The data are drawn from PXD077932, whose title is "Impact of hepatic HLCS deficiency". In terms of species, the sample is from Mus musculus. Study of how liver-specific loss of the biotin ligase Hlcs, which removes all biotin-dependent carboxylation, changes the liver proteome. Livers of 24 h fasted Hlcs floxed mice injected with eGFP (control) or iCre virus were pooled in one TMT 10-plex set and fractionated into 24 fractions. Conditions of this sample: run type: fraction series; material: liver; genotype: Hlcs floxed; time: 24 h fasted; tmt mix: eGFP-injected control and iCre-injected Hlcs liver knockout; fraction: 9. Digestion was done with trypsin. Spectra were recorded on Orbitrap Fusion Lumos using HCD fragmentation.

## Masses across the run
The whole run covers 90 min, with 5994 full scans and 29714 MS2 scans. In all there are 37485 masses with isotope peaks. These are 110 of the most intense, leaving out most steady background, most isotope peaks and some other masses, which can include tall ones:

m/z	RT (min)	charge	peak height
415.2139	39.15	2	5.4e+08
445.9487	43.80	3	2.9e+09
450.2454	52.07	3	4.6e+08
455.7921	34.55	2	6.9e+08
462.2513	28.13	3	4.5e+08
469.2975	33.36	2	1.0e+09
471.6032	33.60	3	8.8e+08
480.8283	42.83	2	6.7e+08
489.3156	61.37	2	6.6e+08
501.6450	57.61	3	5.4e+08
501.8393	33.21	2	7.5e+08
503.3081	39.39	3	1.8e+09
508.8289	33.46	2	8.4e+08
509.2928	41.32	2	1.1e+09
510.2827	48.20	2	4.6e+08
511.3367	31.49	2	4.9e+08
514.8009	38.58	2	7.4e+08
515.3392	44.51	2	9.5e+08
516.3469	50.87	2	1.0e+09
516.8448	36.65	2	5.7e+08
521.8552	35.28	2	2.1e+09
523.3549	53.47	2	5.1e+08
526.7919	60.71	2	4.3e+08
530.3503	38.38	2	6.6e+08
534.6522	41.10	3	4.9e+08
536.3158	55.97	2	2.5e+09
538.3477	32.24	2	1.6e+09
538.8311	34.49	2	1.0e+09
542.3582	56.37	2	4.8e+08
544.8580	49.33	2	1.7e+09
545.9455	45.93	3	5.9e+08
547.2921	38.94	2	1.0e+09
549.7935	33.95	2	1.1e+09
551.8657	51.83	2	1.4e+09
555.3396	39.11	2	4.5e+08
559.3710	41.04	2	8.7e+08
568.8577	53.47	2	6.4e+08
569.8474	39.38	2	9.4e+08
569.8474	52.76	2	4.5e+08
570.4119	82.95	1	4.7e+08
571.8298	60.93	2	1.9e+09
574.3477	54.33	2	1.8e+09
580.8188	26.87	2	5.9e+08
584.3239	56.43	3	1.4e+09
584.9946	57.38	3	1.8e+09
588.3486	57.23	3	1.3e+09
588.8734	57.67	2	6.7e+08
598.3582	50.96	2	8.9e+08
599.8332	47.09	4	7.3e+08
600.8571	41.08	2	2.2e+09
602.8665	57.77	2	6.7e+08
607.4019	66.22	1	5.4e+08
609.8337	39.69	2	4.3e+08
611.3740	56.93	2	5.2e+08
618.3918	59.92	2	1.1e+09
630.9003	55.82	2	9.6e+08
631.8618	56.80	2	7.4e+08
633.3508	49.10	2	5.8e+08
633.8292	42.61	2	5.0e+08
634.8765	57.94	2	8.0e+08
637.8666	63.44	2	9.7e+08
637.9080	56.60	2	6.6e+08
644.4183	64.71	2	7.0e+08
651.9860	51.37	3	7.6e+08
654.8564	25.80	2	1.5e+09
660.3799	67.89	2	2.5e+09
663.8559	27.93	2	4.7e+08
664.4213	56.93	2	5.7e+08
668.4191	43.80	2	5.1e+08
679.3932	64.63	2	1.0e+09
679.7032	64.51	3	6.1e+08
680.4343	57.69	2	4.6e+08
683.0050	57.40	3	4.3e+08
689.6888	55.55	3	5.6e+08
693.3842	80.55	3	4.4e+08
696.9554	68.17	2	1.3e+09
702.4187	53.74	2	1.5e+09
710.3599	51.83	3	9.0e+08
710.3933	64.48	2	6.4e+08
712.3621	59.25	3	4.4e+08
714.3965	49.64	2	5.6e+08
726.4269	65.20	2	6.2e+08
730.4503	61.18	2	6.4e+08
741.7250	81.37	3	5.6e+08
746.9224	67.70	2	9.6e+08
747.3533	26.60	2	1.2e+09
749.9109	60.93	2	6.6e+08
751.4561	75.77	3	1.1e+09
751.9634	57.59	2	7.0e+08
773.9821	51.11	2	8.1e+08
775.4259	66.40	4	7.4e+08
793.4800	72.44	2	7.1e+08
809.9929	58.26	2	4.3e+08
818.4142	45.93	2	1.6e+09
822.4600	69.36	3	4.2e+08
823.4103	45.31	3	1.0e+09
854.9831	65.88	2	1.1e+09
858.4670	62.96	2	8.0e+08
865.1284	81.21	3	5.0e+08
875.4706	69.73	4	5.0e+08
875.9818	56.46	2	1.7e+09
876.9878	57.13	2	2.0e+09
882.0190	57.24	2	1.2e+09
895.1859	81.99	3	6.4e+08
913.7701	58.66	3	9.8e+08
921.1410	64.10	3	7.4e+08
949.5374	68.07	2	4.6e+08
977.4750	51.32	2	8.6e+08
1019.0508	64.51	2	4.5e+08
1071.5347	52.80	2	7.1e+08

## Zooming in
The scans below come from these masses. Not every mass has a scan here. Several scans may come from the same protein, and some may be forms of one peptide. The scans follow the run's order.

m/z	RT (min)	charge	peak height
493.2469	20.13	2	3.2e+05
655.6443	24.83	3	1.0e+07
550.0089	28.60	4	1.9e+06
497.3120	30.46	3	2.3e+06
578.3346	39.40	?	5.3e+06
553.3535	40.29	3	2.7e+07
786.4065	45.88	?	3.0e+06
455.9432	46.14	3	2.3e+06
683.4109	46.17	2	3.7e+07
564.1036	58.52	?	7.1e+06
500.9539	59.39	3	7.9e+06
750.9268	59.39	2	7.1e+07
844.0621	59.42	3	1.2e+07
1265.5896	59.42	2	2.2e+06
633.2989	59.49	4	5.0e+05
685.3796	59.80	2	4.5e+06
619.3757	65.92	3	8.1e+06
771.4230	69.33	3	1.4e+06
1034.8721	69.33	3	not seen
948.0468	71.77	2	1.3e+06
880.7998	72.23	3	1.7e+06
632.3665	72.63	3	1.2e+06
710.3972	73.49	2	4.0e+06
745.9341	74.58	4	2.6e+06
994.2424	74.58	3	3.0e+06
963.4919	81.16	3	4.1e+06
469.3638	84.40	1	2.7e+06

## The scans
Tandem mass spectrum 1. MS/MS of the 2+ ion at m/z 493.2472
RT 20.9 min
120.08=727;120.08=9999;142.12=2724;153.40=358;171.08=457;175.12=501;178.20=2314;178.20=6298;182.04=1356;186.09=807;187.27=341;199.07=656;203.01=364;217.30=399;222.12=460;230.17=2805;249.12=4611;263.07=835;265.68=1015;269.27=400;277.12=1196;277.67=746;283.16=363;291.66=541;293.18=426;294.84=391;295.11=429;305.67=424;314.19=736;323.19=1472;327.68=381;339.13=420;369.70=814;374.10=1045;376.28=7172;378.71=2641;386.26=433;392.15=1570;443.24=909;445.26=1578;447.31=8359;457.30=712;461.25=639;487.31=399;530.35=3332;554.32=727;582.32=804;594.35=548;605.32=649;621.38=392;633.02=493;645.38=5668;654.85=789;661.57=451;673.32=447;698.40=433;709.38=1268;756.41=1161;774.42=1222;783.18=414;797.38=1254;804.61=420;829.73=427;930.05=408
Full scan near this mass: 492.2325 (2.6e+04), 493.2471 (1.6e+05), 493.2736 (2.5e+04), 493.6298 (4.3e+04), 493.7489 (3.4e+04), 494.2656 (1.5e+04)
Peptide candidates: none found

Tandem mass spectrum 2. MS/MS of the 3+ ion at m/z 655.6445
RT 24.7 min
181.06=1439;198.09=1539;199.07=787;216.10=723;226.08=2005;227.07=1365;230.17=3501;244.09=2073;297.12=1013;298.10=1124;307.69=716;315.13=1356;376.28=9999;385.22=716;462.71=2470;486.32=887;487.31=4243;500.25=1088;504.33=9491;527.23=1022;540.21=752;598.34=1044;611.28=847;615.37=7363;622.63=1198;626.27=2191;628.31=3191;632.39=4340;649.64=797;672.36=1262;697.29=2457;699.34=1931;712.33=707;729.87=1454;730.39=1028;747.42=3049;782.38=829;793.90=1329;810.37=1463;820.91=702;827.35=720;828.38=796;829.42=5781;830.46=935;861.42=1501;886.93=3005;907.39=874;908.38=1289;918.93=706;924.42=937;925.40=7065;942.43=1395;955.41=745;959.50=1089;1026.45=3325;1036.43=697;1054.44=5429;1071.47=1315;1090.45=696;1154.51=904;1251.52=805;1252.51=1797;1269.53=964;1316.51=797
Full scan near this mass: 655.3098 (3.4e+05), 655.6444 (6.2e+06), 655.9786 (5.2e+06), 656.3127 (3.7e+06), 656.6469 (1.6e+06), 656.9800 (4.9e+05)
Peptide candidates:
- QDAQDRLDEM(ox)DQQK(tmt) (confidence 0.99)
Protein: Epidermal growth factor receptor substrate 15-like 1 (Eps15l1, Q60902)
Ions assigned:
| m/z | ion |
|---|---|
| 376.28 | y1 +K(tmt) |
| 504.33 | y2 +Q |
| 632.39 | y3 +Q |
| 747.42 | y4 +D |
| 861.42 | y12 2+ |
| 918.93 | y13 2+ +D |
| 244.09 | b2 +QD |
| 315.13 | b3 +A |
| 942.43 | b8 |
| 1071.47 | b9 +E |
| 486.32 | y2-H2O |
| 487.31 | y2-NH3 |
| 615.37 | y3-NH3 |
| 730.39 | y4-NH3 |
| 830.46 | y5-CH4SO |
| 959.50 | y6-CH4SO |
| 829.42 | y12-CH4SO 2+ |
| 886.93 | y13-CH4SO 2+ |
| 226.08 | b2-H2O |
| 227.07 | b2-NH3 |
| 297.12 | b3-H2O |
| 298.10 | b3-NH3 |
| 540.21 | b5-H2O |
| 697.29 | b6-NH3 |
| 810.37 | b7-NH3 |
| 924.42 | b8-H2O |
| 925.40 | b8-NH3 |
| 462.71 | b8-H2O 2+ |
| 1054.44 | b9-NH3 |
| 527.23 | b9-H2O 2+ |
| 1154.51 | b10-CH4SO |
| 1269.53 | b11-CH4SO |
| 1316.51 | b11-NH3 |
| 216.10 | a2 |
| 649.64 | parent-H2O 3+ |
| 385.22 | int. DRL |
| 500.25 | int. DRLD |
| 230.17 | cleaved tag |

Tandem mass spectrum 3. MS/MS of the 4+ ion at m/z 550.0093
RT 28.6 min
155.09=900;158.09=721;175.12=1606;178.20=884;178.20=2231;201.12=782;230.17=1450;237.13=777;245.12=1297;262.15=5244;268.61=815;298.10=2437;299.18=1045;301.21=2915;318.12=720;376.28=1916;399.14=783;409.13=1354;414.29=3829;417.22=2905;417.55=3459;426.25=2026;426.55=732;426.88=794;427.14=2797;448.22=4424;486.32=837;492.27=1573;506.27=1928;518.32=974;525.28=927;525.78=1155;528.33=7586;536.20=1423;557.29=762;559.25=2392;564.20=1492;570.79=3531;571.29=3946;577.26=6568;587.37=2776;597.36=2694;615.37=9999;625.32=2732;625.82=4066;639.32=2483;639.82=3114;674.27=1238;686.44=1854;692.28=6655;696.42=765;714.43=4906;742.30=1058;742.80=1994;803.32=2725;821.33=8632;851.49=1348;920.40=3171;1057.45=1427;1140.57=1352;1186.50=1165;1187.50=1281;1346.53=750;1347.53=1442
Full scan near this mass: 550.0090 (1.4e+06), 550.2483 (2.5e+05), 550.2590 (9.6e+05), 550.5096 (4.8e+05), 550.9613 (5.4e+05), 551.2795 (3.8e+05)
Peptide candidates:
- (tmt)-ALNSVHC(cam)EHVEDEGESR (confidence 0.99)
Protein: Acetyl-CoA carboxylase 1 (Acaca, Q5SWU9)
Ions assigned:
| m/z | ion |
|---|---|
| 175.12 | y1 +R |
| 262.15 | y2 +S |
| 448.22 | y4 +GE |
| 577.26 | y5 +E |
| 692.28 | y6 +D |
| 821.33 | y7 +E |
| 920.40 | y8 +V |
| 1057.45 | y9 +H |
| 1186.50 | y10 +E |
| 1346.53 | y11 +C(cam) |
| 742.30 | y12 2+ +H |
| 301.21 | b1 +(tmt)-A |
| 414.29 | b2 +L |
| 528.33 | b3 +N |
| 615.37 | b4 +S |
| 714.43 | b5 +V |
| 851.49 | b6 +H |
| 426.25 | b6 2+ |
| 506.27 | b7 2+ +C(cam) |
| 1140.57 | b8 +E |
| 570.79 | b8 2+ |
| 639.32 | b9 2+ +H |
| 426.55 | b9 3+ |
| 158.09 | y1-NH3 |
| 245.12 | y2-NH3 |
| 559.25 | y5-H2O |
| 674.27 | y6-H2O |
| 803.32 | y7-H2O |
| 597.36 | b4-H2O |
| 696.42 | b5-H2O |
| 587.37 | a4 |
| 686.44 | a5 |
| 237.13 | int. VH |
| 298.10 | int. HC(cam) |
| 409.13 | int. HC(cam)E-H2O |
| 427.14 | int. HC(cam)E |
| 564.20 | int. HC(cam)EH |
| 230.17 | cleaved tag |
| 426.88 | b9 3+ 13C |
| 571.29 | b8 2+ 13C |
| 639.82 | b9 2+ 13C |
| 1187.50 | y10 13C |

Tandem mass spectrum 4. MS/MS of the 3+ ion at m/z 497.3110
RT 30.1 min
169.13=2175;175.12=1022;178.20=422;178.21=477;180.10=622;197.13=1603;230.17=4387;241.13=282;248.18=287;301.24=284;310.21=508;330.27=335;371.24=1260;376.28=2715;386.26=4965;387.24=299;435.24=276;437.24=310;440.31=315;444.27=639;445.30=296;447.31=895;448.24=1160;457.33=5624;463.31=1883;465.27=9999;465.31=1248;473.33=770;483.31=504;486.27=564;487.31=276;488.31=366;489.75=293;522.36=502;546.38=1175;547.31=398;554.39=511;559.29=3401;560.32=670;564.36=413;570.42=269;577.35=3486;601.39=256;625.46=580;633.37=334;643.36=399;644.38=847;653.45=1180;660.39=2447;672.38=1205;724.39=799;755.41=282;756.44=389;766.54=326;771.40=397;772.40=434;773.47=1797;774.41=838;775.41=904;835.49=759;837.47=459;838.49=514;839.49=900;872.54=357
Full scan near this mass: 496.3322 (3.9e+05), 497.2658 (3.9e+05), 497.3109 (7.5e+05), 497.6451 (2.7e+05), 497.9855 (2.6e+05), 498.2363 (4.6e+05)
Peptide candidates:
- VK(tmt)PVLM(ox)NSK(tmt) (confidence 0.99)
Protein: Epidermal growth factor receptor substrate 15-like 1 (Eps15l1, Q60902)
Ions assigned:
| m/z | ion |
|---|---|
| 376.28 | y1 +K(tmt) |
| 463.31 | y2 +S |
| 577.35 | y3 +N |
| 724.39 | y4 +M(ox) |
| 837.47 | y5 +L |
| 457.33 | b2 +VK(tmt) |
| 554.39 | b3 +P |
| 653.45 | b4 +V |
| 766.54 | b5 +L |
| 445.30 | y2-H2O |
| 560.32 | y3-NH3 |
| 660.39 | y4-CH4SO |
| 773.47 | y5-CH4SO |
| 872.54 | y6-CH4SO |
| 440.31 | b2-NH3 |
| 625.46 | a4 |
| 310.21 | int. PVL |
| 230.17 | cleaved tag |

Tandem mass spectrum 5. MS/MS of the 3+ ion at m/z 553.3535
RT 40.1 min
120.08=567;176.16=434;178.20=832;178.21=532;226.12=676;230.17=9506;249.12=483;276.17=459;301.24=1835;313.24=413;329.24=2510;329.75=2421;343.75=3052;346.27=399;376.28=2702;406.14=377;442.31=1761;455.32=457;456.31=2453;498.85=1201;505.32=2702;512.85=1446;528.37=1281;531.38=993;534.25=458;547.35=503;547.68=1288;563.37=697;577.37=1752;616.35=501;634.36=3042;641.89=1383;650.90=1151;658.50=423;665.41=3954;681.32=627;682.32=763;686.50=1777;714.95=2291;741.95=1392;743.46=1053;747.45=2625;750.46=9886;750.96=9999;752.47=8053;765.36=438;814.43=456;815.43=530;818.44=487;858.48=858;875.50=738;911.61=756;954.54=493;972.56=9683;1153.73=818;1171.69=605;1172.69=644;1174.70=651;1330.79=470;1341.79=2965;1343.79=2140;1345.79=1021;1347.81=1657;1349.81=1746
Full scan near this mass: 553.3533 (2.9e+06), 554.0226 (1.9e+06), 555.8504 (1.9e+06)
Peptide candidates: no peptide assigned

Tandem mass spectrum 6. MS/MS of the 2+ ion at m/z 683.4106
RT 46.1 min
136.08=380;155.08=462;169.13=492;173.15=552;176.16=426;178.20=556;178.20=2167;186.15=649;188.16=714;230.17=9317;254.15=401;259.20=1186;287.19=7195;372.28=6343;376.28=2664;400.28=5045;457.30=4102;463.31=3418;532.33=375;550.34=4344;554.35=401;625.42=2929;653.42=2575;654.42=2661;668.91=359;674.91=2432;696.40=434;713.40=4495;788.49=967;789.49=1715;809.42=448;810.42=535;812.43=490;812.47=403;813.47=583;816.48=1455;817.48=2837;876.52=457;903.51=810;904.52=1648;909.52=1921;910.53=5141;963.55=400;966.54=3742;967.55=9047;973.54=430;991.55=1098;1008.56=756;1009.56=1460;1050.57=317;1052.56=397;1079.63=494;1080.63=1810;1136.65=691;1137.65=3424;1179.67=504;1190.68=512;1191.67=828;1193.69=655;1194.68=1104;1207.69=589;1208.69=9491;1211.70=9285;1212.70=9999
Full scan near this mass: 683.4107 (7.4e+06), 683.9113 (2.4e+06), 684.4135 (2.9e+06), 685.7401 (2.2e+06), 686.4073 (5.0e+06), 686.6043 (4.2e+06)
Peptide candidates:
- (tmt)-GIGPVYSSK(tmt) (confidence 0.99)
Protein: Adenylosuccinate synthetase isozyme 2 (Adss2, P46664)
Ions assigned:
| m/z | ion |
|---|---|
| 376.28 | y1 +K(tmt) |
| 463.31 | y2 +S |
| 550.34 | y3 +S |
| 713.40 | y4 +Y |
| 812.47 | y5 +V |
| 909.52 | y6 +P |
| 966.54 | y7 +G |
| 1079.63 | y8 +I |
| 287.19 | b1 +(tmt)-G |
| 400.28 | b2 +I |
| 457.30 | b3 +G |
| 554.35 | b4 +P |
| 653.42 | b5 +V |
| 816.48 | b6 +Y |
| 903.51 | b7 +S |
| 532.33 | y3-H2O |
| 259.20 | a1 |
| 372.28 | a2 |
| 625.42 | a5 |
| 788.49 | a6 |
| 254.15 | int. GPV |
| 136.08 | Y immonium |
| 230.17 | cleaved tag |

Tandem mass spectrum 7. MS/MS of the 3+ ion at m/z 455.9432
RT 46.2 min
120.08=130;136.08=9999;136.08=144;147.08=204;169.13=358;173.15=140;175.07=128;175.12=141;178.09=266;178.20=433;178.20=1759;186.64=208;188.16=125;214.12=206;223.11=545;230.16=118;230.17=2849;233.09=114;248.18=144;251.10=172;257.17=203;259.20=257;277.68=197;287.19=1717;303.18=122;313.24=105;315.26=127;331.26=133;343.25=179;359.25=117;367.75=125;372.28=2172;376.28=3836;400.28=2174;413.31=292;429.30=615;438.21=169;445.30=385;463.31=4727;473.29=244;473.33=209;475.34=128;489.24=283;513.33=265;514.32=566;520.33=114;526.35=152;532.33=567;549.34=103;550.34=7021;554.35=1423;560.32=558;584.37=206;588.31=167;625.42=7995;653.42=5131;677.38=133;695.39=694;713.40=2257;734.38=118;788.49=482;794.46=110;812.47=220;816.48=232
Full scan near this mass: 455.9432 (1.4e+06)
The same neutral mass as scan 6, at another charge and at about the same time. The peaks in common include scan 6's b4, b5, b6, y1, y2, y3, y4 and y5.
Peptide candidates:
- (tmt)-GIGPVYSSK(tmt) (confidence 0.99)
Protein: Adenylosuccinate synthetase isozyme 2 (Adss2, P46664)
Ions assigned:
| m/z | ion |
|---|---|
| 376.28 | y1 +K(tmt) |
| 463.31 | y2 +S |
| 550.34 | y3 +S |
| 713.40 | y4 +Y |
| 812.47 | y5 +V |
| 287.19 | b1 +(tmt)-G |
| 400.28 | b2 +I |
| 554.35 | b4 +GP |
| 653.42 | b5 +V |
| 816.48 | b6 +Y |
| 359.25 | y1-NH3 |
| 445.30 | y2-H2O |
| 532.33 | y3-H2O |
| 695.39 | y4-H2O |
| 794.46 | y5-H2O |
| 259.20 | a1 |
| 372.28 | a2 |
| 429.30 | a3 |
| 526.35 | a4 |
| 625.42 | a5 |
| 788.49 | a6 |
| 147.08 | int. SS-CO |
| 175.07 | int. SS |
| 223.11 | int. YS-CO |
| 233.09 | int. YS-H2O |
| 251.10 | int. YS |
| 136.08 | Y immonium |
| 230.17 | cleaved tag |

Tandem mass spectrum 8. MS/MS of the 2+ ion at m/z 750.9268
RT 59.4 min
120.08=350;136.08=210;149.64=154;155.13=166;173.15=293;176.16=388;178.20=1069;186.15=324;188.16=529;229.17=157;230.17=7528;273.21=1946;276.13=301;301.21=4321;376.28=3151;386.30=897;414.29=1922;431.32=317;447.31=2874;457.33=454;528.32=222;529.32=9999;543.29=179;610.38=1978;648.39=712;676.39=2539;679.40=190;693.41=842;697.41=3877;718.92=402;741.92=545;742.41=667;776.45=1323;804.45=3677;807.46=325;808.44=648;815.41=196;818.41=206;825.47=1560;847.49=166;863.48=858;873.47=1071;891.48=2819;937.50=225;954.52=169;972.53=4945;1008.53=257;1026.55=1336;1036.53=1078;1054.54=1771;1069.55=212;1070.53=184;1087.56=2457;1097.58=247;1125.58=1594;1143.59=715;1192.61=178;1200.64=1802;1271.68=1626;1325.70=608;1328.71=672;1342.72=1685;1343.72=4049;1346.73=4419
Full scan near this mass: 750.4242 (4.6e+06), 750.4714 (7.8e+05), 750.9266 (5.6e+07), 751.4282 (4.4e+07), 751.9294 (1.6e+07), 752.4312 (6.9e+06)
Peptide candidates:
- (tmt)-ALDFQSYAK(tmt) (confidence 0.99)
Protein: 7-alpha-hydroxycholest-4-en-3-one 12-alpha-hydroxylase (Cyp8b1, O88962)
Ions assigned:
| m/z | ion |
|---|---|
| 376.28 | y1 +K(tmt) |
| 447.31 | y2 +A |
| 610.38 | y3 +Y |
| 697.41 | y4 +S |
| 825.47 | y5 +Q |
| 972.53 | y6 +F |
| 1087.56 | y7 +D |
| 1200.64 | y8 +L |
| 301.21 | b1 +(tmt)-A |
| 414.29 | b2 +L |
| 529.32 | b3 +D |
| 676.39 | b4 +F |
| 804.45 | b5 +Q |
| 891.48 | b6 +S |
| 1054.54 | b7 +Y |
| 1125.58 | b8 +A |
| 679.40 | y4-H2O |
| 807.46 | y5-H2O |
| 808.44 | y5-NH3 |
| 954.52 | y6-H2O |
| 1069.55 | y7-H2O |
| 1070.53 | y7-NH3 |
| 873.47 | b6-H2O |
| 1036.53 | b7-H2O |
| 273.21 | a1 |
| 386.30 | a2 |
| 648.39 | a4 |
| 776.45 | a5 |
| 863.48 | a6 |
| 1026.55 | a7 |
| 1097.58 | a8 |
| 741.92 | parent-H2O 2+ |
| 742.41 | parent-NH3 2+ |
| 276.13 | int. FQ |
| 120.08 | F immonium |
| 136.08 | Y immonium |
| 230.17 | cleaved tag |

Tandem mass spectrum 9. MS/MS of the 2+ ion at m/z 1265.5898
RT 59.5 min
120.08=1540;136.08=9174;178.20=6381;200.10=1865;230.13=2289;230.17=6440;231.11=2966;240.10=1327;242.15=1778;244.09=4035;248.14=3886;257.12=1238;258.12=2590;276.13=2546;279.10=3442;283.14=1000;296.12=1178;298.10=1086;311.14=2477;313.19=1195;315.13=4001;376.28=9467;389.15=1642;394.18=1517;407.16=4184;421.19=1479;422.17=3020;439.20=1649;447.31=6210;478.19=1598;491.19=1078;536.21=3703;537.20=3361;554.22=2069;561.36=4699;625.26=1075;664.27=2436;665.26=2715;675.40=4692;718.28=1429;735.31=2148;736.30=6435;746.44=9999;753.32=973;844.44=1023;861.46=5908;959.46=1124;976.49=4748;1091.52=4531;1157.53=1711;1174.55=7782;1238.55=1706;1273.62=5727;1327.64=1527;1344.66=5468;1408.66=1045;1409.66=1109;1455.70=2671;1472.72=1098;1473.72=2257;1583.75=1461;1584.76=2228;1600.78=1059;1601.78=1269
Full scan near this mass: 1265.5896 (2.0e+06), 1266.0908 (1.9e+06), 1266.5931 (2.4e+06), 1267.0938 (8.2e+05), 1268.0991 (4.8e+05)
Peptide candidates:
- QFYDQALQQAVM(ox)DDDANNAK(tmt) (confidence 0.99)
Protein: CD81 antigen (Cd81, P35762)
Ions assigned:
| m/z | ion |
|---|---|
| 376.28 | y1 +K(tmt) |
| 447.31 | y2 +A |
| 561.36 | y3 +N |
| 675.40 | y4 +N |
| 746.44 | y5 +A |
| 861.46 | y6 +D |
| 976.49 | y7 +D |
| 1091.52 | y8 +D |
| 1238.55 | y9 +M(ox) |
| 1408.66 | y11 +AV |
| 276.13 | b2 +QF |
| 439.20 | b3 +Y |
| 554.22 | b4 +D |
| 753.32 | b6 +QA |
| 844.44 | y6-NH3 |
| 959.46 | y7-NH3 |
| 1174.55 | y9-CH4SO |
| 1273.62 | y10-CH4SO |
| 1344.66 | y11-CH4SO |
| 1472.72 | y12-CH4SO |
| 1600.78 | y13-CH4SO |
| 258.12 | b2-H2O |
| 421.19 | b3-H2O |
| 422.17 | b3-NH3 |
| 536.21 | b4-H2O |
| 537.20 | b4-NH3 |
| 664.27 | b5-H2O |
| 665.26 | b5-NH3 |
| 735.31 | b6-H2O |
| 736.30 | b6-NH3 |
| 248.14 | a2 |
| 200.10 | int. QA |
| 242.15 | int. LQ |
| 244.09 | int. DQ |
| 257.12 | int. QQ |
| 279.10 | int. YD |
| 313.19 | int. QAL |
| 315.13 | int. DQA |
| 407.16 | int. YDQ |
| 478.19 | int. YDQA |
| 120.08 | F immonium |
| 136.08 | Y immonium |
| 230.17 | cleaved tag |
| 1409.66 | y11 13C |
| 1601.78 | y13-CH4SO 13C |

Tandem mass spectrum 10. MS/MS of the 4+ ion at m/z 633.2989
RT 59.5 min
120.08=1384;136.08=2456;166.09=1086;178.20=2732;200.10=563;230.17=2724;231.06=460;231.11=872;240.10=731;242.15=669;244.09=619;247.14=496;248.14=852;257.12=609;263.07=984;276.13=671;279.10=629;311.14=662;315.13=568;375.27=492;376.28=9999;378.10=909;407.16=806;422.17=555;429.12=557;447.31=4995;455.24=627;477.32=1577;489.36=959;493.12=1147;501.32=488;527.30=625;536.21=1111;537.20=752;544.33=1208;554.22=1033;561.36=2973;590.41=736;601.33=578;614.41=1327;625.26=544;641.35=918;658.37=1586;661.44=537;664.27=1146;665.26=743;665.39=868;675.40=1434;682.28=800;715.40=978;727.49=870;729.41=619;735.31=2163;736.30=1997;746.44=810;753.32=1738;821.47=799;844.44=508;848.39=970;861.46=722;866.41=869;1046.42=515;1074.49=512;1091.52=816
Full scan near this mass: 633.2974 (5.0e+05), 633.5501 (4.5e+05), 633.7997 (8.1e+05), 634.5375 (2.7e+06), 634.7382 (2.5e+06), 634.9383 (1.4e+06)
The same neutral mass as scan 9, at another charge and at about the same time. Shared peaks include that scan's b6, y1, y2, y3, y4, y5, y6 and y8.
Peptide candidates:
- QFYDQALQQAVM(ox)DDDANNAK(tmt) (confidence 0.99)
Protein: CD81 antigen (Cd81, P35762)
Ions assigned:
| m/z | ion |
|---|---|
| 376.28 | y1 +K(tmt) |
| 447.31 | y2 +A |
| 561.36 | y3 +N |
| 675.40 | y4 +N |
| 746.44 | y5 +A |
| 861.46 | y6 +D |
| 1091.52 | y8 +DD |
| 276.13 | b2 +QF |
| 554.22 | b4 +YD |
| 682.28 | b5 +Q |
| 753.32 | b6 +A |
| 866.41 | b7 +L |
| 544.33 | y3-NH3 |
| 658.37 | y4-NH3 |
| 729.41 | y5-NH3 |
| 844.44 | y6-NH3 |
| 1074.49 | y8-NH3 |
| 422.17 | b3-NH3 |
| 536.21 | b4-H2O |
| 537.20 | b4-NH3 |
| 664.27 | b5-H2O |
| 665.26 | b5-NH3 |
| 735.31 | b6-H2O |
| 736.30 | b6-NH3 |
| 848.39 | b7-H2O |
| 248.14 | a2 |
| 200.10 | int. QA |
| 231.06 | int. DD |
| 242.15 | int. LQ |
| 244.09 | int. DQ |
| 257.12 | int. QQ |
| 263.07 | int. M(ox)D |
| 279.10 | int. YD |
| 315.13 | int. DQA |
| 378.10 | int. M(ox)DD |
| 407.16 | int. YDQ |
| 493.12 | int. M(ox)DDD |
| 120.08 | F immonium |
| 136.08 | Y immonium |
| 230.17 | cleaved tag |

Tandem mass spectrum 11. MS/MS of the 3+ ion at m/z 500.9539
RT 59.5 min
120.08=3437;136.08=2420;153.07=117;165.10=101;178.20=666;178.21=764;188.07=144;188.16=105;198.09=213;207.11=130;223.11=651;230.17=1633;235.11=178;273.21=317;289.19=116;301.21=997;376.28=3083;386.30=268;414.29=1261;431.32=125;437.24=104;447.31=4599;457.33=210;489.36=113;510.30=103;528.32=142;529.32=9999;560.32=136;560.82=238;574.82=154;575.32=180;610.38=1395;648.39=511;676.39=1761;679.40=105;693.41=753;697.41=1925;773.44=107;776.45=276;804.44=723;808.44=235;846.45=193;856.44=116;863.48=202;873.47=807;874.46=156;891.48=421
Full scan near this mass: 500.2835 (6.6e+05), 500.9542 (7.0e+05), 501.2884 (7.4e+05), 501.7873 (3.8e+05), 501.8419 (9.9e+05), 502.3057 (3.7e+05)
Same neutral mass as scan 8, at another charge and at about the same time. Shared peaks include that scan's b3, b4, b5, b6, y1, y2, y3 and y4.
Peptide candidates:
- (tmt)-ALDFQSYAK(tmt) (confidence 0.99)
Protein: 7-alpha-hydroxycholest-4-en-3-one 12-alpha-hydroxylase (Cyp8b1, O88962)
Ions assigned:
| m/z | ion |
|---|---|
| 376.28 | y1 +K(tmt) |
| 447.31 | y2 +A |
| 610.38 | y3 +Y |
| 697.41 | y4 +S |
| 301.21 | b1 +(tmt)-A |
| 414.29 | b2 +L |
| 529.32 | b3 +D |
| 676.39 | b4 +F |
| 804.44 | b5 +Q |
| 891.48 | b6 +S |
| 679.40 | y4-H2O |
| 808.44 | y5-NH3 |
| 873.47 | b6-H2O |
| 874.46 | b6-NH3 |
| 273.21 | a1 |
| 386.30 | a2 |
| 648.39 | a4 |
| 776.45 | a5 |
| 863.48 | a6 |
| 207.11 | int. YA-CO |
| 235.11 | int. YA |
| 120.08 | F immonium |
| 136.08 | Y immonium |
| 230.17 | cleaved tag |

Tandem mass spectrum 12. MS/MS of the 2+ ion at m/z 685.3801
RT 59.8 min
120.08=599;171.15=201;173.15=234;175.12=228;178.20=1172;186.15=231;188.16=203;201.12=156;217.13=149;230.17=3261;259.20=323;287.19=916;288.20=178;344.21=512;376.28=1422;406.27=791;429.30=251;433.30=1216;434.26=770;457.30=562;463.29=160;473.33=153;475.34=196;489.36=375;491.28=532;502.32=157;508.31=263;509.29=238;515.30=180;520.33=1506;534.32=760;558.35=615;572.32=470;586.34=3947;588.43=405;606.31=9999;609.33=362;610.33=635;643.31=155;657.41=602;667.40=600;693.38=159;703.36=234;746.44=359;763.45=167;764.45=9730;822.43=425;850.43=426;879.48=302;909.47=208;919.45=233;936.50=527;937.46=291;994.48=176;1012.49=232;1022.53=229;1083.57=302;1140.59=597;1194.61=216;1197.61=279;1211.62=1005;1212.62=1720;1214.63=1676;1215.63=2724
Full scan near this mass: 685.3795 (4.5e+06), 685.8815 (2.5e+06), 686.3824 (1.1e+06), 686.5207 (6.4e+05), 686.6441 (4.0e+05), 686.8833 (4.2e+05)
Peptide candidates:
- (tmt)-GFGDPFSGK(tmt) (confidence 0.99)
Protein: Epidermal growth factor receptor substrate 15-like 1 (Eps15l1, Q60902)
Ions assigned:
| m/z | ion |
|---|---|
| 376.28 | y1 +K(tmt) |
| 433.30 | y2 +G |
| 520.33 | y3 +S |
| 667.40 | y4 +F |
| 764.45 | y5 +P |
| 879.48 | y6 +D |
| 936.50 | y7 +G |
| 1083.57 | y8 +F |
| 287.19 | b1 +(tmt)-G |
| 434.26 | b2 +F |
| 491.28 | b3 +G |
| 606.31 | b4 +D |
| 703.36 | b5 +P |
| 850.43 | b6 +F |
| 937.46 | b7 +S |
| 994.48 | b8 +G |
| 502.32 | y3-H2O |
| 746.44 | y5-H2O |
| 919.45 | b7-H2O |
| 259.20 | a1 |
| 406.27 | a2 |
| 463.29 | a3 |
| 822.43 | a6 |
| 909.47 | a7 |
| 120.08 | F immonium |
| 230.17 | cleaved tag |

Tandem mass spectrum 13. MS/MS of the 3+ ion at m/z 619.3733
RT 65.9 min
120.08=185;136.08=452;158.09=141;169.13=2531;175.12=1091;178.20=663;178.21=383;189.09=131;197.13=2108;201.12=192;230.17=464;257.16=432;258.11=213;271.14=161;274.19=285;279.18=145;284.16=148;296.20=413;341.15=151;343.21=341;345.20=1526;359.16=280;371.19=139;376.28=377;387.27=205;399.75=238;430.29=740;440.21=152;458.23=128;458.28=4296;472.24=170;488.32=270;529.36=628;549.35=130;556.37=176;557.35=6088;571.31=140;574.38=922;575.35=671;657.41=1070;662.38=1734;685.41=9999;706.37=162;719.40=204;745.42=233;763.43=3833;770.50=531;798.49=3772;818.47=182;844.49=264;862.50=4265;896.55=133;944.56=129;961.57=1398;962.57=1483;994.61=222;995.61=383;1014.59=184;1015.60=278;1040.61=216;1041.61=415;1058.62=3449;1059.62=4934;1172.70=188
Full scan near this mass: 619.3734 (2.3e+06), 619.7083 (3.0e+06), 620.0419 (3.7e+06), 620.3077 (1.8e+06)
Peptide candidates:
- (tmt)-DLVQLPVVTSSTIVR (confidence 0.99)
Protein: Protein transport protein Sec24A (Sec24a, Q3U2P1)
Ions assigned:
| m/z | ion |
|---|---|
| 175.12 | y1 +R |
| 274.19 | y2 +V |
| 387.27 | y3 +I |
| 488.32 | y4 +T |
| 575.35 | y5 +S |
| 662.38 | y6 +S |
| 763.43 | y7 +T |
| 862.50 | y8 +V |
| 961.57 | y9 +V |
| 1058.62 | y10 +P |
| 345.20 | b1 +(tmt)-D |
| 458.28 | b2 +L |
| 557.35 | b3 +V |
| 685.41 | b4 +Q |
| 798.49 | b5 +L |
| 994.61 | b7 +PV |
| 158.09 | y1-NH3 |
| 257.16 | y2-NH3 |
| 745.42 | y7-H2O |
| 844.49 | y8-H2O |
| 1040.61 | y10-H2O |
| 430.29 | a2 |
| 529.36 | a3 |
| 657.41 | a4 |
| 770.50 | a5 |
| 169.13 | int. PV-CO |
| 189.09 | int. TS |
| 197.13 | int. PV |
| 201.12 | int. VT |
| 296.20 | int. PVV |
| 571.31 | int. PVVTSS |
| 230.17 | cleaved tag |
| 962.57 | y9 13C |

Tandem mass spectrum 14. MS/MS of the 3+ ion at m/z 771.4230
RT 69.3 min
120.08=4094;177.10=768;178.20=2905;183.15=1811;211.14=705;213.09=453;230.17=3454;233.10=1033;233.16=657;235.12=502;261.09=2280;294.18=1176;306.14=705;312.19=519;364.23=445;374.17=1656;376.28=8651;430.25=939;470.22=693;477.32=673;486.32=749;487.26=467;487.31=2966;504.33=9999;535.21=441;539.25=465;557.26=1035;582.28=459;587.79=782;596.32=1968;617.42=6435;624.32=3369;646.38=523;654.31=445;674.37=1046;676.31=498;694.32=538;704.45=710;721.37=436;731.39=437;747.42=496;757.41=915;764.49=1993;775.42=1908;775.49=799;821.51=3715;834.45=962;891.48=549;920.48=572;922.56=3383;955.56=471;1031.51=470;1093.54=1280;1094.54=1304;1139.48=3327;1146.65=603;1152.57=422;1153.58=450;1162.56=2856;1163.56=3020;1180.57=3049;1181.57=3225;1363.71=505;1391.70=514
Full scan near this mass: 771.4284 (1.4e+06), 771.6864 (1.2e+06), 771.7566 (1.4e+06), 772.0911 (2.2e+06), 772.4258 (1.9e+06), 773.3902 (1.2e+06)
Peptide candidates:
- MELLHPLGSDSPITGFLQK(tmt) (confidence 0.99)
Protein: Methylmalonyl-CoA epimerase, mitochondrial (Mcee, Q9D1I5)
Ions assigned:
| m/z | ion |
|---|---|
| 376.28 | y1 +K(tmt) |
| 504.33 | y2 +Q |
| 617.42 | y3 +L |
| 764.49 | y4 +F |
| 821.51 | y5 +G |
| 922.56 | y6 +T |
| 261.09 | b2 +ME |
| 374.17 | b3 +L |
| 487.26 | b4 +L |
| 624.32 | b5 +H |
| 721.37 | b6 +P |
| 834.45 | b7 +L |
| 891.48 | b8 +G |
| 1093.54 | b10 +SD |
| 1180.57 | b11 +S |
| 486.32 | y2-H2O |
| 487.31 | y2-NH3 |
| 731.39 | y12-NH3 2+ |
| 1162.56 | b11-H2O |
| 233.10 | a2 |
| 596.32 | a5 |
| 1152.57 | a11 |
| 183.15 | int. PL-CO |
| 211.14 | int. PL |
| 235.12 | int. HP |
| 294.18 | int. PIT-H2O |
| 306.14 | int. TGF |
| 312.19 | int. PIT |
| 364.23 | int. LLH |
| 470.22 | int. PLGSD |
| 557.26 | int. PLGSDS |
| 120.08 | F immonium |
| 230.17 | cleaved tag |
| 1094.54 | b10 13C |
| 1153.58 | a11 13C |
| 1163.56 | b11-H2O 13C |
| 1181.57 | b11 13C |

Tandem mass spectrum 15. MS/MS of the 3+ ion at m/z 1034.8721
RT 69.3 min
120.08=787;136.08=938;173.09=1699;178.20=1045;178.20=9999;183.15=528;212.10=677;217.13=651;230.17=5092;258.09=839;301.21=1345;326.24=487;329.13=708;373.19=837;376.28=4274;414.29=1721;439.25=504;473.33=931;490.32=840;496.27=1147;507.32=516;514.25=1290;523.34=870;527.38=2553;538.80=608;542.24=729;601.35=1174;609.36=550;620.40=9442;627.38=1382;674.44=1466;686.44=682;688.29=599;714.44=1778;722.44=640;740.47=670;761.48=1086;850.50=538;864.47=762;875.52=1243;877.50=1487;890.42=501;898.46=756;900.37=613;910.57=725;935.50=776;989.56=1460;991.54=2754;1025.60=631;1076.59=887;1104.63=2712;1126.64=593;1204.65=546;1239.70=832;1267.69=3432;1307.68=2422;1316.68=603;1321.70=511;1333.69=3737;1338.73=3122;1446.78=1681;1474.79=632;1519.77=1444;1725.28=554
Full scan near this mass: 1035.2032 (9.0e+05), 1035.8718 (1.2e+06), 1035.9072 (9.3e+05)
Peptide candidates:
- (tmt)-ALLFSNNSQELHPDPFQAEDPFK(tmt) (confidence 0.99)
Protein: Epidermal growth factor receptor substrate 15-like 1 (Eps15l1, Q60902)
Ions assigned:
| m/z | ion |
|---|---|
| 376.28 | y1 +K(tmt) |
| 523.34 | y2 +F |
| 620.40 | y3 +P |
| 864.47 | y5 +ED |
| 935.50 | y6 +A |
| 1307.68 | y9 +PFQ |
| 1519.77 | y11 +PD |
| 301.21 | b1 +(tmt)-A |
| 414.29 | b2 +L |
| 527.38 | b3 +L |
| 674.44 | b4 +F |
| 761.48 | b5 +S |
| 875.52 | b6 +N |
| 989.56 | b7 +N |
| 1076.59 | b8 +S |
| 1204.65 | b9 +Q |
| 1333.69 | b10 +E |
| 1446.78 | b11 +L |
| 898.46 | b14 2+ +HPD |
| 1316.68 | b10-NH3 |
| 373.19 | int. PFQ |
| 688.29 | int. PFQAED |
| 120.08 | F immonium |
| 230.17 | cleaved tag |

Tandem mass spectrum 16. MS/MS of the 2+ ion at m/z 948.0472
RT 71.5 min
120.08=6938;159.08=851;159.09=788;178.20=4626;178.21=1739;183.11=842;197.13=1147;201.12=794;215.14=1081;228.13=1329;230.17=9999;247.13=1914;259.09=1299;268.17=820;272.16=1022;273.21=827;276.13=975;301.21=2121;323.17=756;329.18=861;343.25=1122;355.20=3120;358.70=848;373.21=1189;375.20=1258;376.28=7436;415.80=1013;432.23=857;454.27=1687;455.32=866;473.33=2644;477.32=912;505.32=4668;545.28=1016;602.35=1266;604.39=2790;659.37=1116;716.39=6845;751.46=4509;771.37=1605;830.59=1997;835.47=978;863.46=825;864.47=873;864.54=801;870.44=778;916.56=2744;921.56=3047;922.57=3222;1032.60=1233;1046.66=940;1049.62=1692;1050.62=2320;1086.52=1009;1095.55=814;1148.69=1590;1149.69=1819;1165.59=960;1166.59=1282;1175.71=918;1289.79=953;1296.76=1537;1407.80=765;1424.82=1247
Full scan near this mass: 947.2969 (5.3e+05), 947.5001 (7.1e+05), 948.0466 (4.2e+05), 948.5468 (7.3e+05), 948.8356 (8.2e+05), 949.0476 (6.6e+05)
Peptide candidates:
- SALTVQFVQGIFVEK(tmt) (confidence 0.99)
Protein: Ras-related protein Rap-1A (Rap1a, P62835) (or a close relative)
Ions assigned:
| m/z | ion |
|---|---|
| 376.28 | y1 +K(tmt) |
| 505.32 | y2 +E |
| 604.39 | y3 +V |
| 751.46 | y4 +F |
| 864.54 | y5 +I |
| 921.56 | y6 +G |
| 1049.62 | y7 +Q |
| 1148.69 | y8 +V |
| 159.08 | b2 +SA |
| 272.16 | b3 +L |
| 373.21 | b4 +T |
| 1032.60 | y7-NH3 |
| 355.20 | b4-H2O |
| 454.27 | b5-H2O |
| 329.18 | int. TVQ |
| 375.20 | int. VQF |
| 120.08 | F immonium |
| 230.17 | cleaved tag |
| 922.57 | y6 13C |
| 1149.69 | y8 13C |

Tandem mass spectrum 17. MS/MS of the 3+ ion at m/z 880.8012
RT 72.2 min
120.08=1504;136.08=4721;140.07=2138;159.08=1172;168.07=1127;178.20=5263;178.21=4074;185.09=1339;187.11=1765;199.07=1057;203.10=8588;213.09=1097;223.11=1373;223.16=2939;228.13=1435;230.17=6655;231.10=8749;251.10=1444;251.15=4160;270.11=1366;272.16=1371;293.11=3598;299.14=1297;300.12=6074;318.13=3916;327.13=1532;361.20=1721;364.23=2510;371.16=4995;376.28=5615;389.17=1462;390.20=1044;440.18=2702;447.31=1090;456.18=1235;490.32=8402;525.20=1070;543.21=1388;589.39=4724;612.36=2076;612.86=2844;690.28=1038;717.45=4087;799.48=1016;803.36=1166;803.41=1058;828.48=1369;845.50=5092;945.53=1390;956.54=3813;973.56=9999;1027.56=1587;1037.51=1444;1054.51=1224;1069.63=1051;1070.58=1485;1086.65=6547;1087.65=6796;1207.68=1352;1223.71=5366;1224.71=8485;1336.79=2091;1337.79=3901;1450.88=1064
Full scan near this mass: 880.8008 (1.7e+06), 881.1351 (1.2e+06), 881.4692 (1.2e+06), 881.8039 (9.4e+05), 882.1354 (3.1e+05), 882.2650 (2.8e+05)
Peptide candidates:
- TESALSYYEFLLHIQQQVNK(tmt) (confidence 0.99)
Protein: Protein transport protein Sec24A (Sec24a, Q3U2P1)
Ions assigned:
| m/z | ion |
|---|---|
| 376.28 | y1 +K(tmt) |
| 490.32 | y2 +N |
| 589.39 | y3 +V |
| 717.45 | y4 +Q |
| 845.50 | y5 +Q |
| 973.56 | y6 +Q |
| 1086.65 | y7 +I |
| 1223.71 | y8 +H |
| 612.36 | y8 2+ |
| 1336.79 | y9 +L |
| 231.10 | b2 +TE |
| 318.13 | b3 +S |
| 389.17 | b4 +A |
| 828.48 | y5-NH3 |
| 956.54 | y6-NH3 |
| 1069.63 | y7-NH3 |
| 213.09 | b2-H2O |
| 300.12 | b3-H2O |
| 371.16 | b4-H2O |
| 203.10 | a2 |
| 159.08 | int. SA |
| 223.11 | int. SY-CO |
| 223.16 | int. LH-CO |
| 228.13 | int. QV |
| 251.10 | int. SY |
| 251.15 | int. LH |
| 272.16 | int. SAL |
| 293.11 | int. YE |
| 299.14 | int. YY-CO |
| 327.13 | int. YY |
| 364.23 | int. LLH |
| 390.20 | int. EFL |
| 440.18 | int. YEF |
| 456.18 | int. YYE |
| 543.21 | int. SYYE |
| 120.08 | F immonium |
| 136.08 | Y immonium |
| 230.17 | cleaved tag |
| 612.86 | y8 2+ 13C |
| 1087.65 | y7 13C |

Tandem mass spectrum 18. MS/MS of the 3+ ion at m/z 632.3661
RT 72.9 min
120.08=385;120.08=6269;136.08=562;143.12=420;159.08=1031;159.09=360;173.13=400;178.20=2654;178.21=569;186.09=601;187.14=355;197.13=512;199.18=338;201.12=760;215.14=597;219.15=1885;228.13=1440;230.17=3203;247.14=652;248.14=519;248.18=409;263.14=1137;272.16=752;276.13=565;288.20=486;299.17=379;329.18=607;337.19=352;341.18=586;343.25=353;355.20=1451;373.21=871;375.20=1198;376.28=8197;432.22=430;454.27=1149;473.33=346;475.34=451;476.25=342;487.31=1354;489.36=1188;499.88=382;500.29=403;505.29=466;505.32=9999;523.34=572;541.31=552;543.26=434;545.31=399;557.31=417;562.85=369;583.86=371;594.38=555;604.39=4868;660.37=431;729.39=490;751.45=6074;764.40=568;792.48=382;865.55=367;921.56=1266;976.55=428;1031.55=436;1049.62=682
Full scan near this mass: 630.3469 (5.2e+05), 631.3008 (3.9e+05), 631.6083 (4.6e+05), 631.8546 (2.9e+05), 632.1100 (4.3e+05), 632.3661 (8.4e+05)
Same neutral mass as scan 16, at another charge. Recurring here: that scan's b3, b4, y1, y2, y3, y4, y6 and y7.
Peptide candidates:
- SALTVQFVQGIFVEK(tmt) (confidence 0.99)
Protein: Ras-related protein Rap-1A (Rap1a, P62835) (or a close relative)
Ions assigned:
| m/z | ion |
|---|---|
| 376.28 | y1 +K(tmt) |
| 505.32 | y2 +E |
| 604.39 | y3 +V |
| 751.45 | y4 +F |
| 921.56 | y6 +GI |
| 1049.62 | y7 +Q |
| 159.08 | b2 +SA |
| 272.16 | b3 +L |
| 373.21 | b4 +T |
| 1031.55 | b10 |
| 487.31 | y2-H2O |
| 355.20 | b4-H2O |
| 454.27 | b5-H2O |
| 729.39 | b7-H2O |
| 173.13 | int. TV-CO |
| 186.09 | int. QG |
| 187.14 | int. LT-CO |
| 197.13 | int. LT-H2O |
| 201.12 | int. TV |
| 215.14 | int. LT |
| 219.15 | int. FV-CO |
| 228.13 | int. VQ |
| 247.14 | int. FV |
| 248.14 | int. QF-CO |
| 276.13 | int. QF |
| 299.17 | int. QGI |
| 329.18 | int. TVQ |
| 375.20 | int. VQF |
| 432.22 | int. FVQG |
| 476.25 | int. TVQF |
| 120.08 | F immonium |
| 230.17 | cleaved tag |

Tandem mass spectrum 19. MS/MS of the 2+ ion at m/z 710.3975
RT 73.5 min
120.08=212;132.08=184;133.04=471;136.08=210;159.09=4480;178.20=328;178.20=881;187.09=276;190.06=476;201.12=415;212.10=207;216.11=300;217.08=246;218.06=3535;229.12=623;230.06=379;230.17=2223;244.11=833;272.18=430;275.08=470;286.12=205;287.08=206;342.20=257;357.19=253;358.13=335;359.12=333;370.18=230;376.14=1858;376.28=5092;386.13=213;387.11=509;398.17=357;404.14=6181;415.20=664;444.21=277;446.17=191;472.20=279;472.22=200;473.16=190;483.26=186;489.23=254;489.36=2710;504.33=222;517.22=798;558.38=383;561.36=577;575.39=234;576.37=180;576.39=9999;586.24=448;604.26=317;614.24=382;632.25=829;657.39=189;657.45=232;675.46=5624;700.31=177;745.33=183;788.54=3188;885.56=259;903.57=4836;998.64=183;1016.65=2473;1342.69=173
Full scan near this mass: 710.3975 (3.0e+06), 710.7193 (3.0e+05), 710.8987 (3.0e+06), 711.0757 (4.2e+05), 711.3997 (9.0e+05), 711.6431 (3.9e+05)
Peptide candidates:
- C(cam)GWLDLVSLK(tmt) (confidence 0.99)
Protein: Adenylosuccinate synthetase isozyme 2 (Adss2, P46664)
Ions assigned:
| m/z | ion |
|---|---|
| 376.28 | y1 +K(tmt) |
| 489.36 | y2 +L |
| 576.39 | y3 +S |
| 675.46 | y4 +V |
| 788.54 | y5 +L |
| 903.57 | y6 +D |
| 1016.65 | y7 +L |
| 218.06 | b2 +C(cam)G |
| 404.14 | b3 +W |
| 517.22 | b4 +L |
| 632.25 | b5 +D |
| 745.33 | b6 +L |
| 558.38 | y3-H2O |
| 657.45 | y4-H2O |
| 885.56 | y6-H2O |
| 998.64 | y7-H2O |
| 386.13 | b3-H2O |
| 614.24 | b5-H2O |
| 133.04 | a1 |
| 190.06 | a2 |
| 376.14 | a3 |
| 489.23 | a4 |
| 604.26 | a5 |
| 201.12 | int. SL |
| 216.11 | int. GW-CO |
| 229.12 | int. LD |
| 244.11 | int. GW |
| 342.20 | int. LDL |
| 357.19 | int. GWL |
| 415.20 | int. WLD |
| 472.22 | int. GWLD |
| 159.09 | W immonium |
| 230.17 | cleaved tag |

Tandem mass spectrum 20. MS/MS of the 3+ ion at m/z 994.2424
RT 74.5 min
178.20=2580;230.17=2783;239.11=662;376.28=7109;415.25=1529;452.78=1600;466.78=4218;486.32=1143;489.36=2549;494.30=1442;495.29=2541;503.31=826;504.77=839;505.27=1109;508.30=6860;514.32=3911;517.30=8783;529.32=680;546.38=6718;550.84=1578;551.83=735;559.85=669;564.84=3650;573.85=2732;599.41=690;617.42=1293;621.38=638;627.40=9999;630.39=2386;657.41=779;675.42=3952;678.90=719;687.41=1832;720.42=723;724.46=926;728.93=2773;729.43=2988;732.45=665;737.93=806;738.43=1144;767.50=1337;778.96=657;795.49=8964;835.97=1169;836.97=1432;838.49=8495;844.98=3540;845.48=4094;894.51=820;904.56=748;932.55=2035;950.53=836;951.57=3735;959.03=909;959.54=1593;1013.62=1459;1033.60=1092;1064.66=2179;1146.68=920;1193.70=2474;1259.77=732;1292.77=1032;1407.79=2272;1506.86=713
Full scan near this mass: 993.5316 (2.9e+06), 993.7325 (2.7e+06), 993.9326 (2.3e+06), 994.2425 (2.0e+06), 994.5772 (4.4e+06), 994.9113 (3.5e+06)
Peptide candidates:
- (tmt)-GQVLPAHTLLNTVDVELIYEGIK(tmt) (confidence 0.99)
Protein: Acetyl-CoA carboxylase 1 (Acaca, Q5SWU9)
Ions assigned:
| m/z | ion |
|---|---|
| 376.28 | y1 +K(tmt) |
| 489.36 | y2 +I |
| 546.38 | y3 +G |
| 675.42 | y4 +E |
| 838.49 | y5 +Y |
| 951.57 | y6 +I |
| 1064.66 | y7 +L |
| 1193.70 | y8 +E |
| 1292.77 | y9 +V |
| 1407.79 | y10 +D |
| 1506.86 | y11 +V |
| 415.25 | b2 +(tmt)-GQ |
| 514.32 | b3 +V |
| 627.40 | b4 +L |
| 724.46 | b5 +P |
| 795.49 | b6 +A |
| 932.55 | b7 +H |
| 466.78 | b7 2+ |
| 1033.60 | b8 +T |
| 517.30 | b8 2+ |
| 1146.68 | b9 +L |
| 573.85 | b9 2+ |
| 1259.77 | b10 +L |
| 630.39 | b10 2+ |
| 687.41 | b11 2+ +N |
| 737.93 | b12 2+ +T |
| 844.98 | b14 2+ +VD |
| 894.51 | b15 2+ +V |
| 959.03 | b16 2+ +E |
| 657.41 | y4-H2O |
| 508.30 | b8-H2O 2+ |
| 564.84 | b9-H2O 2+ |
| 621.38 | b10-H2O 2+ |
| 728.93 | b12-H2O 2+ |
| 835.97 | b14-H2O 2+ |
| 950.53 | b16-NH3 2+ |
| 486.32 | a3 |
| 599.41 | a4 |
| 767.50 | a6 |
| 904.56 | a7 |
| 239.11 | int. HT |
| 230.17 | cleaved tag |
| 729.43 | b12-H2O 2+ 13C |
| 738.43 | b12 2+ 13C |
| 845.48 | b14 2+ 13C |
| 959.54 | b16 2+ 13C |

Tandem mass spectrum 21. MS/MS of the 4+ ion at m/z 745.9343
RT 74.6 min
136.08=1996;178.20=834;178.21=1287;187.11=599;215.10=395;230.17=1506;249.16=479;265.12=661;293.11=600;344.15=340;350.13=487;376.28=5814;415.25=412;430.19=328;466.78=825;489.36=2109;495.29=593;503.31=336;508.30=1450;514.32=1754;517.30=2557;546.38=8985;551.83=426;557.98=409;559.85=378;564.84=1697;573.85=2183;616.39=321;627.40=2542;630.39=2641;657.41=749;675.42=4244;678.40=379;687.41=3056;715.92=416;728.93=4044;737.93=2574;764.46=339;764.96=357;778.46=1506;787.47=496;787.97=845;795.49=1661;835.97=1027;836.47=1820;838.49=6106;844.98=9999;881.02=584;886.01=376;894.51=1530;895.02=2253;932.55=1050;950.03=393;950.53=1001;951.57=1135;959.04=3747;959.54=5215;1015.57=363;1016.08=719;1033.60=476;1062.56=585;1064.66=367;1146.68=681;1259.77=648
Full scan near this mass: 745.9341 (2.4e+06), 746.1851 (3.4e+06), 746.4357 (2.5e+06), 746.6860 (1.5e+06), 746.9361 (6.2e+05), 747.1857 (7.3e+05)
Same neutral mass as scan 20, at another charge and at about the same time. Recurring here: scan 20's b16 2+, y1, y2, y3, y4, y5, y6 and y7.
Peptide candidates:
- (tmt)-GQVLPAHTLLNTVDVELIYEGIK(tmt) (confidence 0.99)
Protein: Acetyl-CoA carboxylase 1 (Acaca, Q5SWU9)
Ions assigned:
| m/z | ion |
|---|---|
| 376.28 | y1 +K(tmt) |
| 489.36 | y2 +I |
| 546.38 | y3 +G |
| 675.42 | y4 +E |
| 838.49 | y5 +Y |
| 951.57 | y6 +I |
| 1064.66 | y7 +L |
| 415.25 | b2 +(tmt)-GQ |
| 514.32 | b3 +V |
| 627.40 | b4 +L |
| 795.49 | b6 +PA |
| 932.55 | b7 +H |
| 466.78 | b7 2+ |
| 1033.60 | b8 +T |
| 517.30 | b8 2+ |
| 1146.68 | b9 +L |
| 573.85 | b9 2+ |
| 1259.77 | b10 +L |
| 630.39 | b10 2+ |
| 687.41 | b11 2+ +N |
| 737.93 | b12 2+ +T |
| 787.47 | b13 2+ +V |
| 844.98 | b14 2+ +D |
| 894.51 | b15 2+ +V |
| 959.04 | b16 2+ +E |
| 1015.57 | b17 2+ +L |
| 657.41 | y4-H2O |
| 1016.08 | y16-H2O 2+ |
| 778.46 | b6-NH3 |
| 508.30 | b8-H2O 2+ |
| 564.84 | b9-H2O 2+ |
| 678.40 | b11-H2O 2+ |
| 728.93 | b12-H2O 2+ |
| 835.97 | b14-H2O 2+ |
| 836.47 | b14-NH3 2+ |
| 886.01 | b15-NH3 2+ |
| 950.03 | b16-H2O 2+ |
| 950.53 | b16-NH3 2+ |
| 187.11 | int. VD-CO |
| 215.10 | int. VD |
| 265.12 | int. YE-CO |
| 293.11 | int. YE |
| 344.15 | int. DVE |
| 350.13 | int. YEG |
| 430.19 | int. NTVD |
| 136.08 | Y immonium |
| 230.17 | cleaved tag |
| 787.97 | b13 2+ 13C |
| 895.02 | b15 2+ 13C |
| 959.54 | b16 2+ 13C |

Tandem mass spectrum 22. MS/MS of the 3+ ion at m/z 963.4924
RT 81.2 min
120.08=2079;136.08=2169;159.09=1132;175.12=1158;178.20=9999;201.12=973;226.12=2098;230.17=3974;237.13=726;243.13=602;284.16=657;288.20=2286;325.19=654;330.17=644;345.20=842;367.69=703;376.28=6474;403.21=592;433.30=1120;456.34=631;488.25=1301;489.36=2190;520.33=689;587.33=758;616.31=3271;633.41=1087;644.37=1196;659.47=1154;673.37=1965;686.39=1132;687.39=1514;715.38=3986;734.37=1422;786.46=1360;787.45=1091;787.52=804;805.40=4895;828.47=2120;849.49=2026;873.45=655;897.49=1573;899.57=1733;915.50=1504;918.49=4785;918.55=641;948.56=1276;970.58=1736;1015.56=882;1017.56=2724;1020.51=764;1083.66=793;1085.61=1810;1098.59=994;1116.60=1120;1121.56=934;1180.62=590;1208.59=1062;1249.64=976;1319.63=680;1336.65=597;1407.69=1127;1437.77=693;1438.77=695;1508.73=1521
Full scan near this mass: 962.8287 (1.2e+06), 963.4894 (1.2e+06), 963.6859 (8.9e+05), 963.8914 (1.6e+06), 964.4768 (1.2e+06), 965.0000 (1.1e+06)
Peptide candidates:
- (tmt)-N(deam)GQGFALVYSITAQSTFNDLQDLR (confidence 0.99)
Protein: Ras-related protein Rap-1A (Rap1a, P62835) (or a close relative)
Ions assigned:
| m/z | ion |
|---|---|
| 175.12 | y1 +R |
| 288.20 | y2 +L |
| 644.37 | y5 +LQD |
| 873.45 | y7 +ND |
| 1020.51 | y8 +F |
| 1121.56 | y9 +T |
| 1208.59 | y10 +S |
| 1336.65 | y11 +Q |
| 1407.69 | y12 +A |
| 1508.73 | y13 +T |
| 345.20 | b1 +(tmt)-N(deam) |
| 734.37 | b5 |
| 805.40 | b6 +A |
| 918.49 | b7 +L |
| 1017.56 | b8 +V |
| 1180.62 | b9 +Y |
| 1319.63 | y11-NH3 |
| 1249.64 | b10-H2O |
| 120.08 | F immonium |
| 136.08 | Y immonium |
| 230.17 | cleaved tag |

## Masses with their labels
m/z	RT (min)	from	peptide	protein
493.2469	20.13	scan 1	unlabelled	-
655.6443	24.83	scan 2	QDAQDRLDEM(ox)DQQK(tmt)	Eps15l1
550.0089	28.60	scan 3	(tmt)-ALNSVHC(cam)EHVEDEGESR	Acaca
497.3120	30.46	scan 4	VK(tmt)PVLM(ox)NSK(tmt)	Eps15l1
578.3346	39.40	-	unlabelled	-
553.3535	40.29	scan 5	unlabelled	-
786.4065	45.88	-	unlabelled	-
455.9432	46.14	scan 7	(tmt)-GIGPVYSSK(tmt)	Adss2
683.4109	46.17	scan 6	(tmt)-GIGPVYSSK(tmt)	Adss2
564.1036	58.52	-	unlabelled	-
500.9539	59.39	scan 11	(tmt)-ALDFQSYAK(tmt)	Cyp8b1
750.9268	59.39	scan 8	(tmt)-ALDFQSYAK(tmt)	Cyp8b1
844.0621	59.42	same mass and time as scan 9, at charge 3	QFYDQALQQAVM(ox)DDDANNAK(tmt)	Cd81
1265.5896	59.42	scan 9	QFYDQALQQAVM(ox)DDDANNAK(tmt)	Cd81
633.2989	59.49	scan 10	QFYDQALQQAVM(ox)DDDANNAK(tmt)	Cd81
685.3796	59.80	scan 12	(tmt)-GFGDPFSGK(tmt)	Eps15l1
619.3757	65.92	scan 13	(tmt)-DLVQLPVVTSSTIVR	Sec24a
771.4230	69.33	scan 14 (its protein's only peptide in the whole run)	MELLHPLGSDSPITGFLQK(tmt)	Mcee (rests on one peptide)
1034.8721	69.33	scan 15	(tmt)-ALLFSNNSQELHPDPFQAEDPFK(tmt)	Eps15l1
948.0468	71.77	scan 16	SALTVQFVQGIFVEK(tmt)	Rap1a (or a close relative)
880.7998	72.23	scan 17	TESALSYYEFLLHIQQQVNK(tmt)	Sec24a
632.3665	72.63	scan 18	SALTVQFVQGIFVEK(tmt)	Rap1a (or a close relative)
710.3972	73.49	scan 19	C(cam)GWLDLVSLK(tmt)	Adss2
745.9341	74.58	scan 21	(tmt)-GQVLPAHTLLNTVDVELIYEGIK(tmt)	Acaca
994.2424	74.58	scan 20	(tmt)-GQVLPAHTLLNTVDVELIYEGIK(tmt)	Acaca
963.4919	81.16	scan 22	(tmt)-N(deam)GQGFALVYSITAQSTFNDLQDLR	Rap1a (or a close relative)
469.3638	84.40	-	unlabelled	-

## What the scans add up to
- Scans 2, 4, 12 and 15: 4 peptides of Epidermal growth factor receptor substrate 15-like 1 (Eps15l1, Q60902). These scans cover residues 150-158, 441-454, 603-625 and 828-836 of its 907 residues.
- Scans 3, 20 and 21: 2 peptides of Acetyl-CoA carboxylase 1 (Acaca, Q5SWU9). These scans cover residues 657-679 and 1762-1778 of its 2345 residues.
- Scans 6, 7 and 19: 2 peptides of Adenylosuccinate synthetase isozyme 2 (Adss2, P46664). These scans cover residues 165-173 and 338-347 of its 456 residues.
- Scans 13 and 17: 2 peptides of Protein transport protein Sec24A (Sec24a, Q3U2P1). These scans cover residues 413-427 and 1071-1090 of its 1090 residues.
- Scans 16, 18 and 22: 2 peptides of Ras-related protein Rap-1A (Rap1a, P62835). These scans cover residues 17-31 and 74-97 of its 184 residues. Each could also come from a close relative.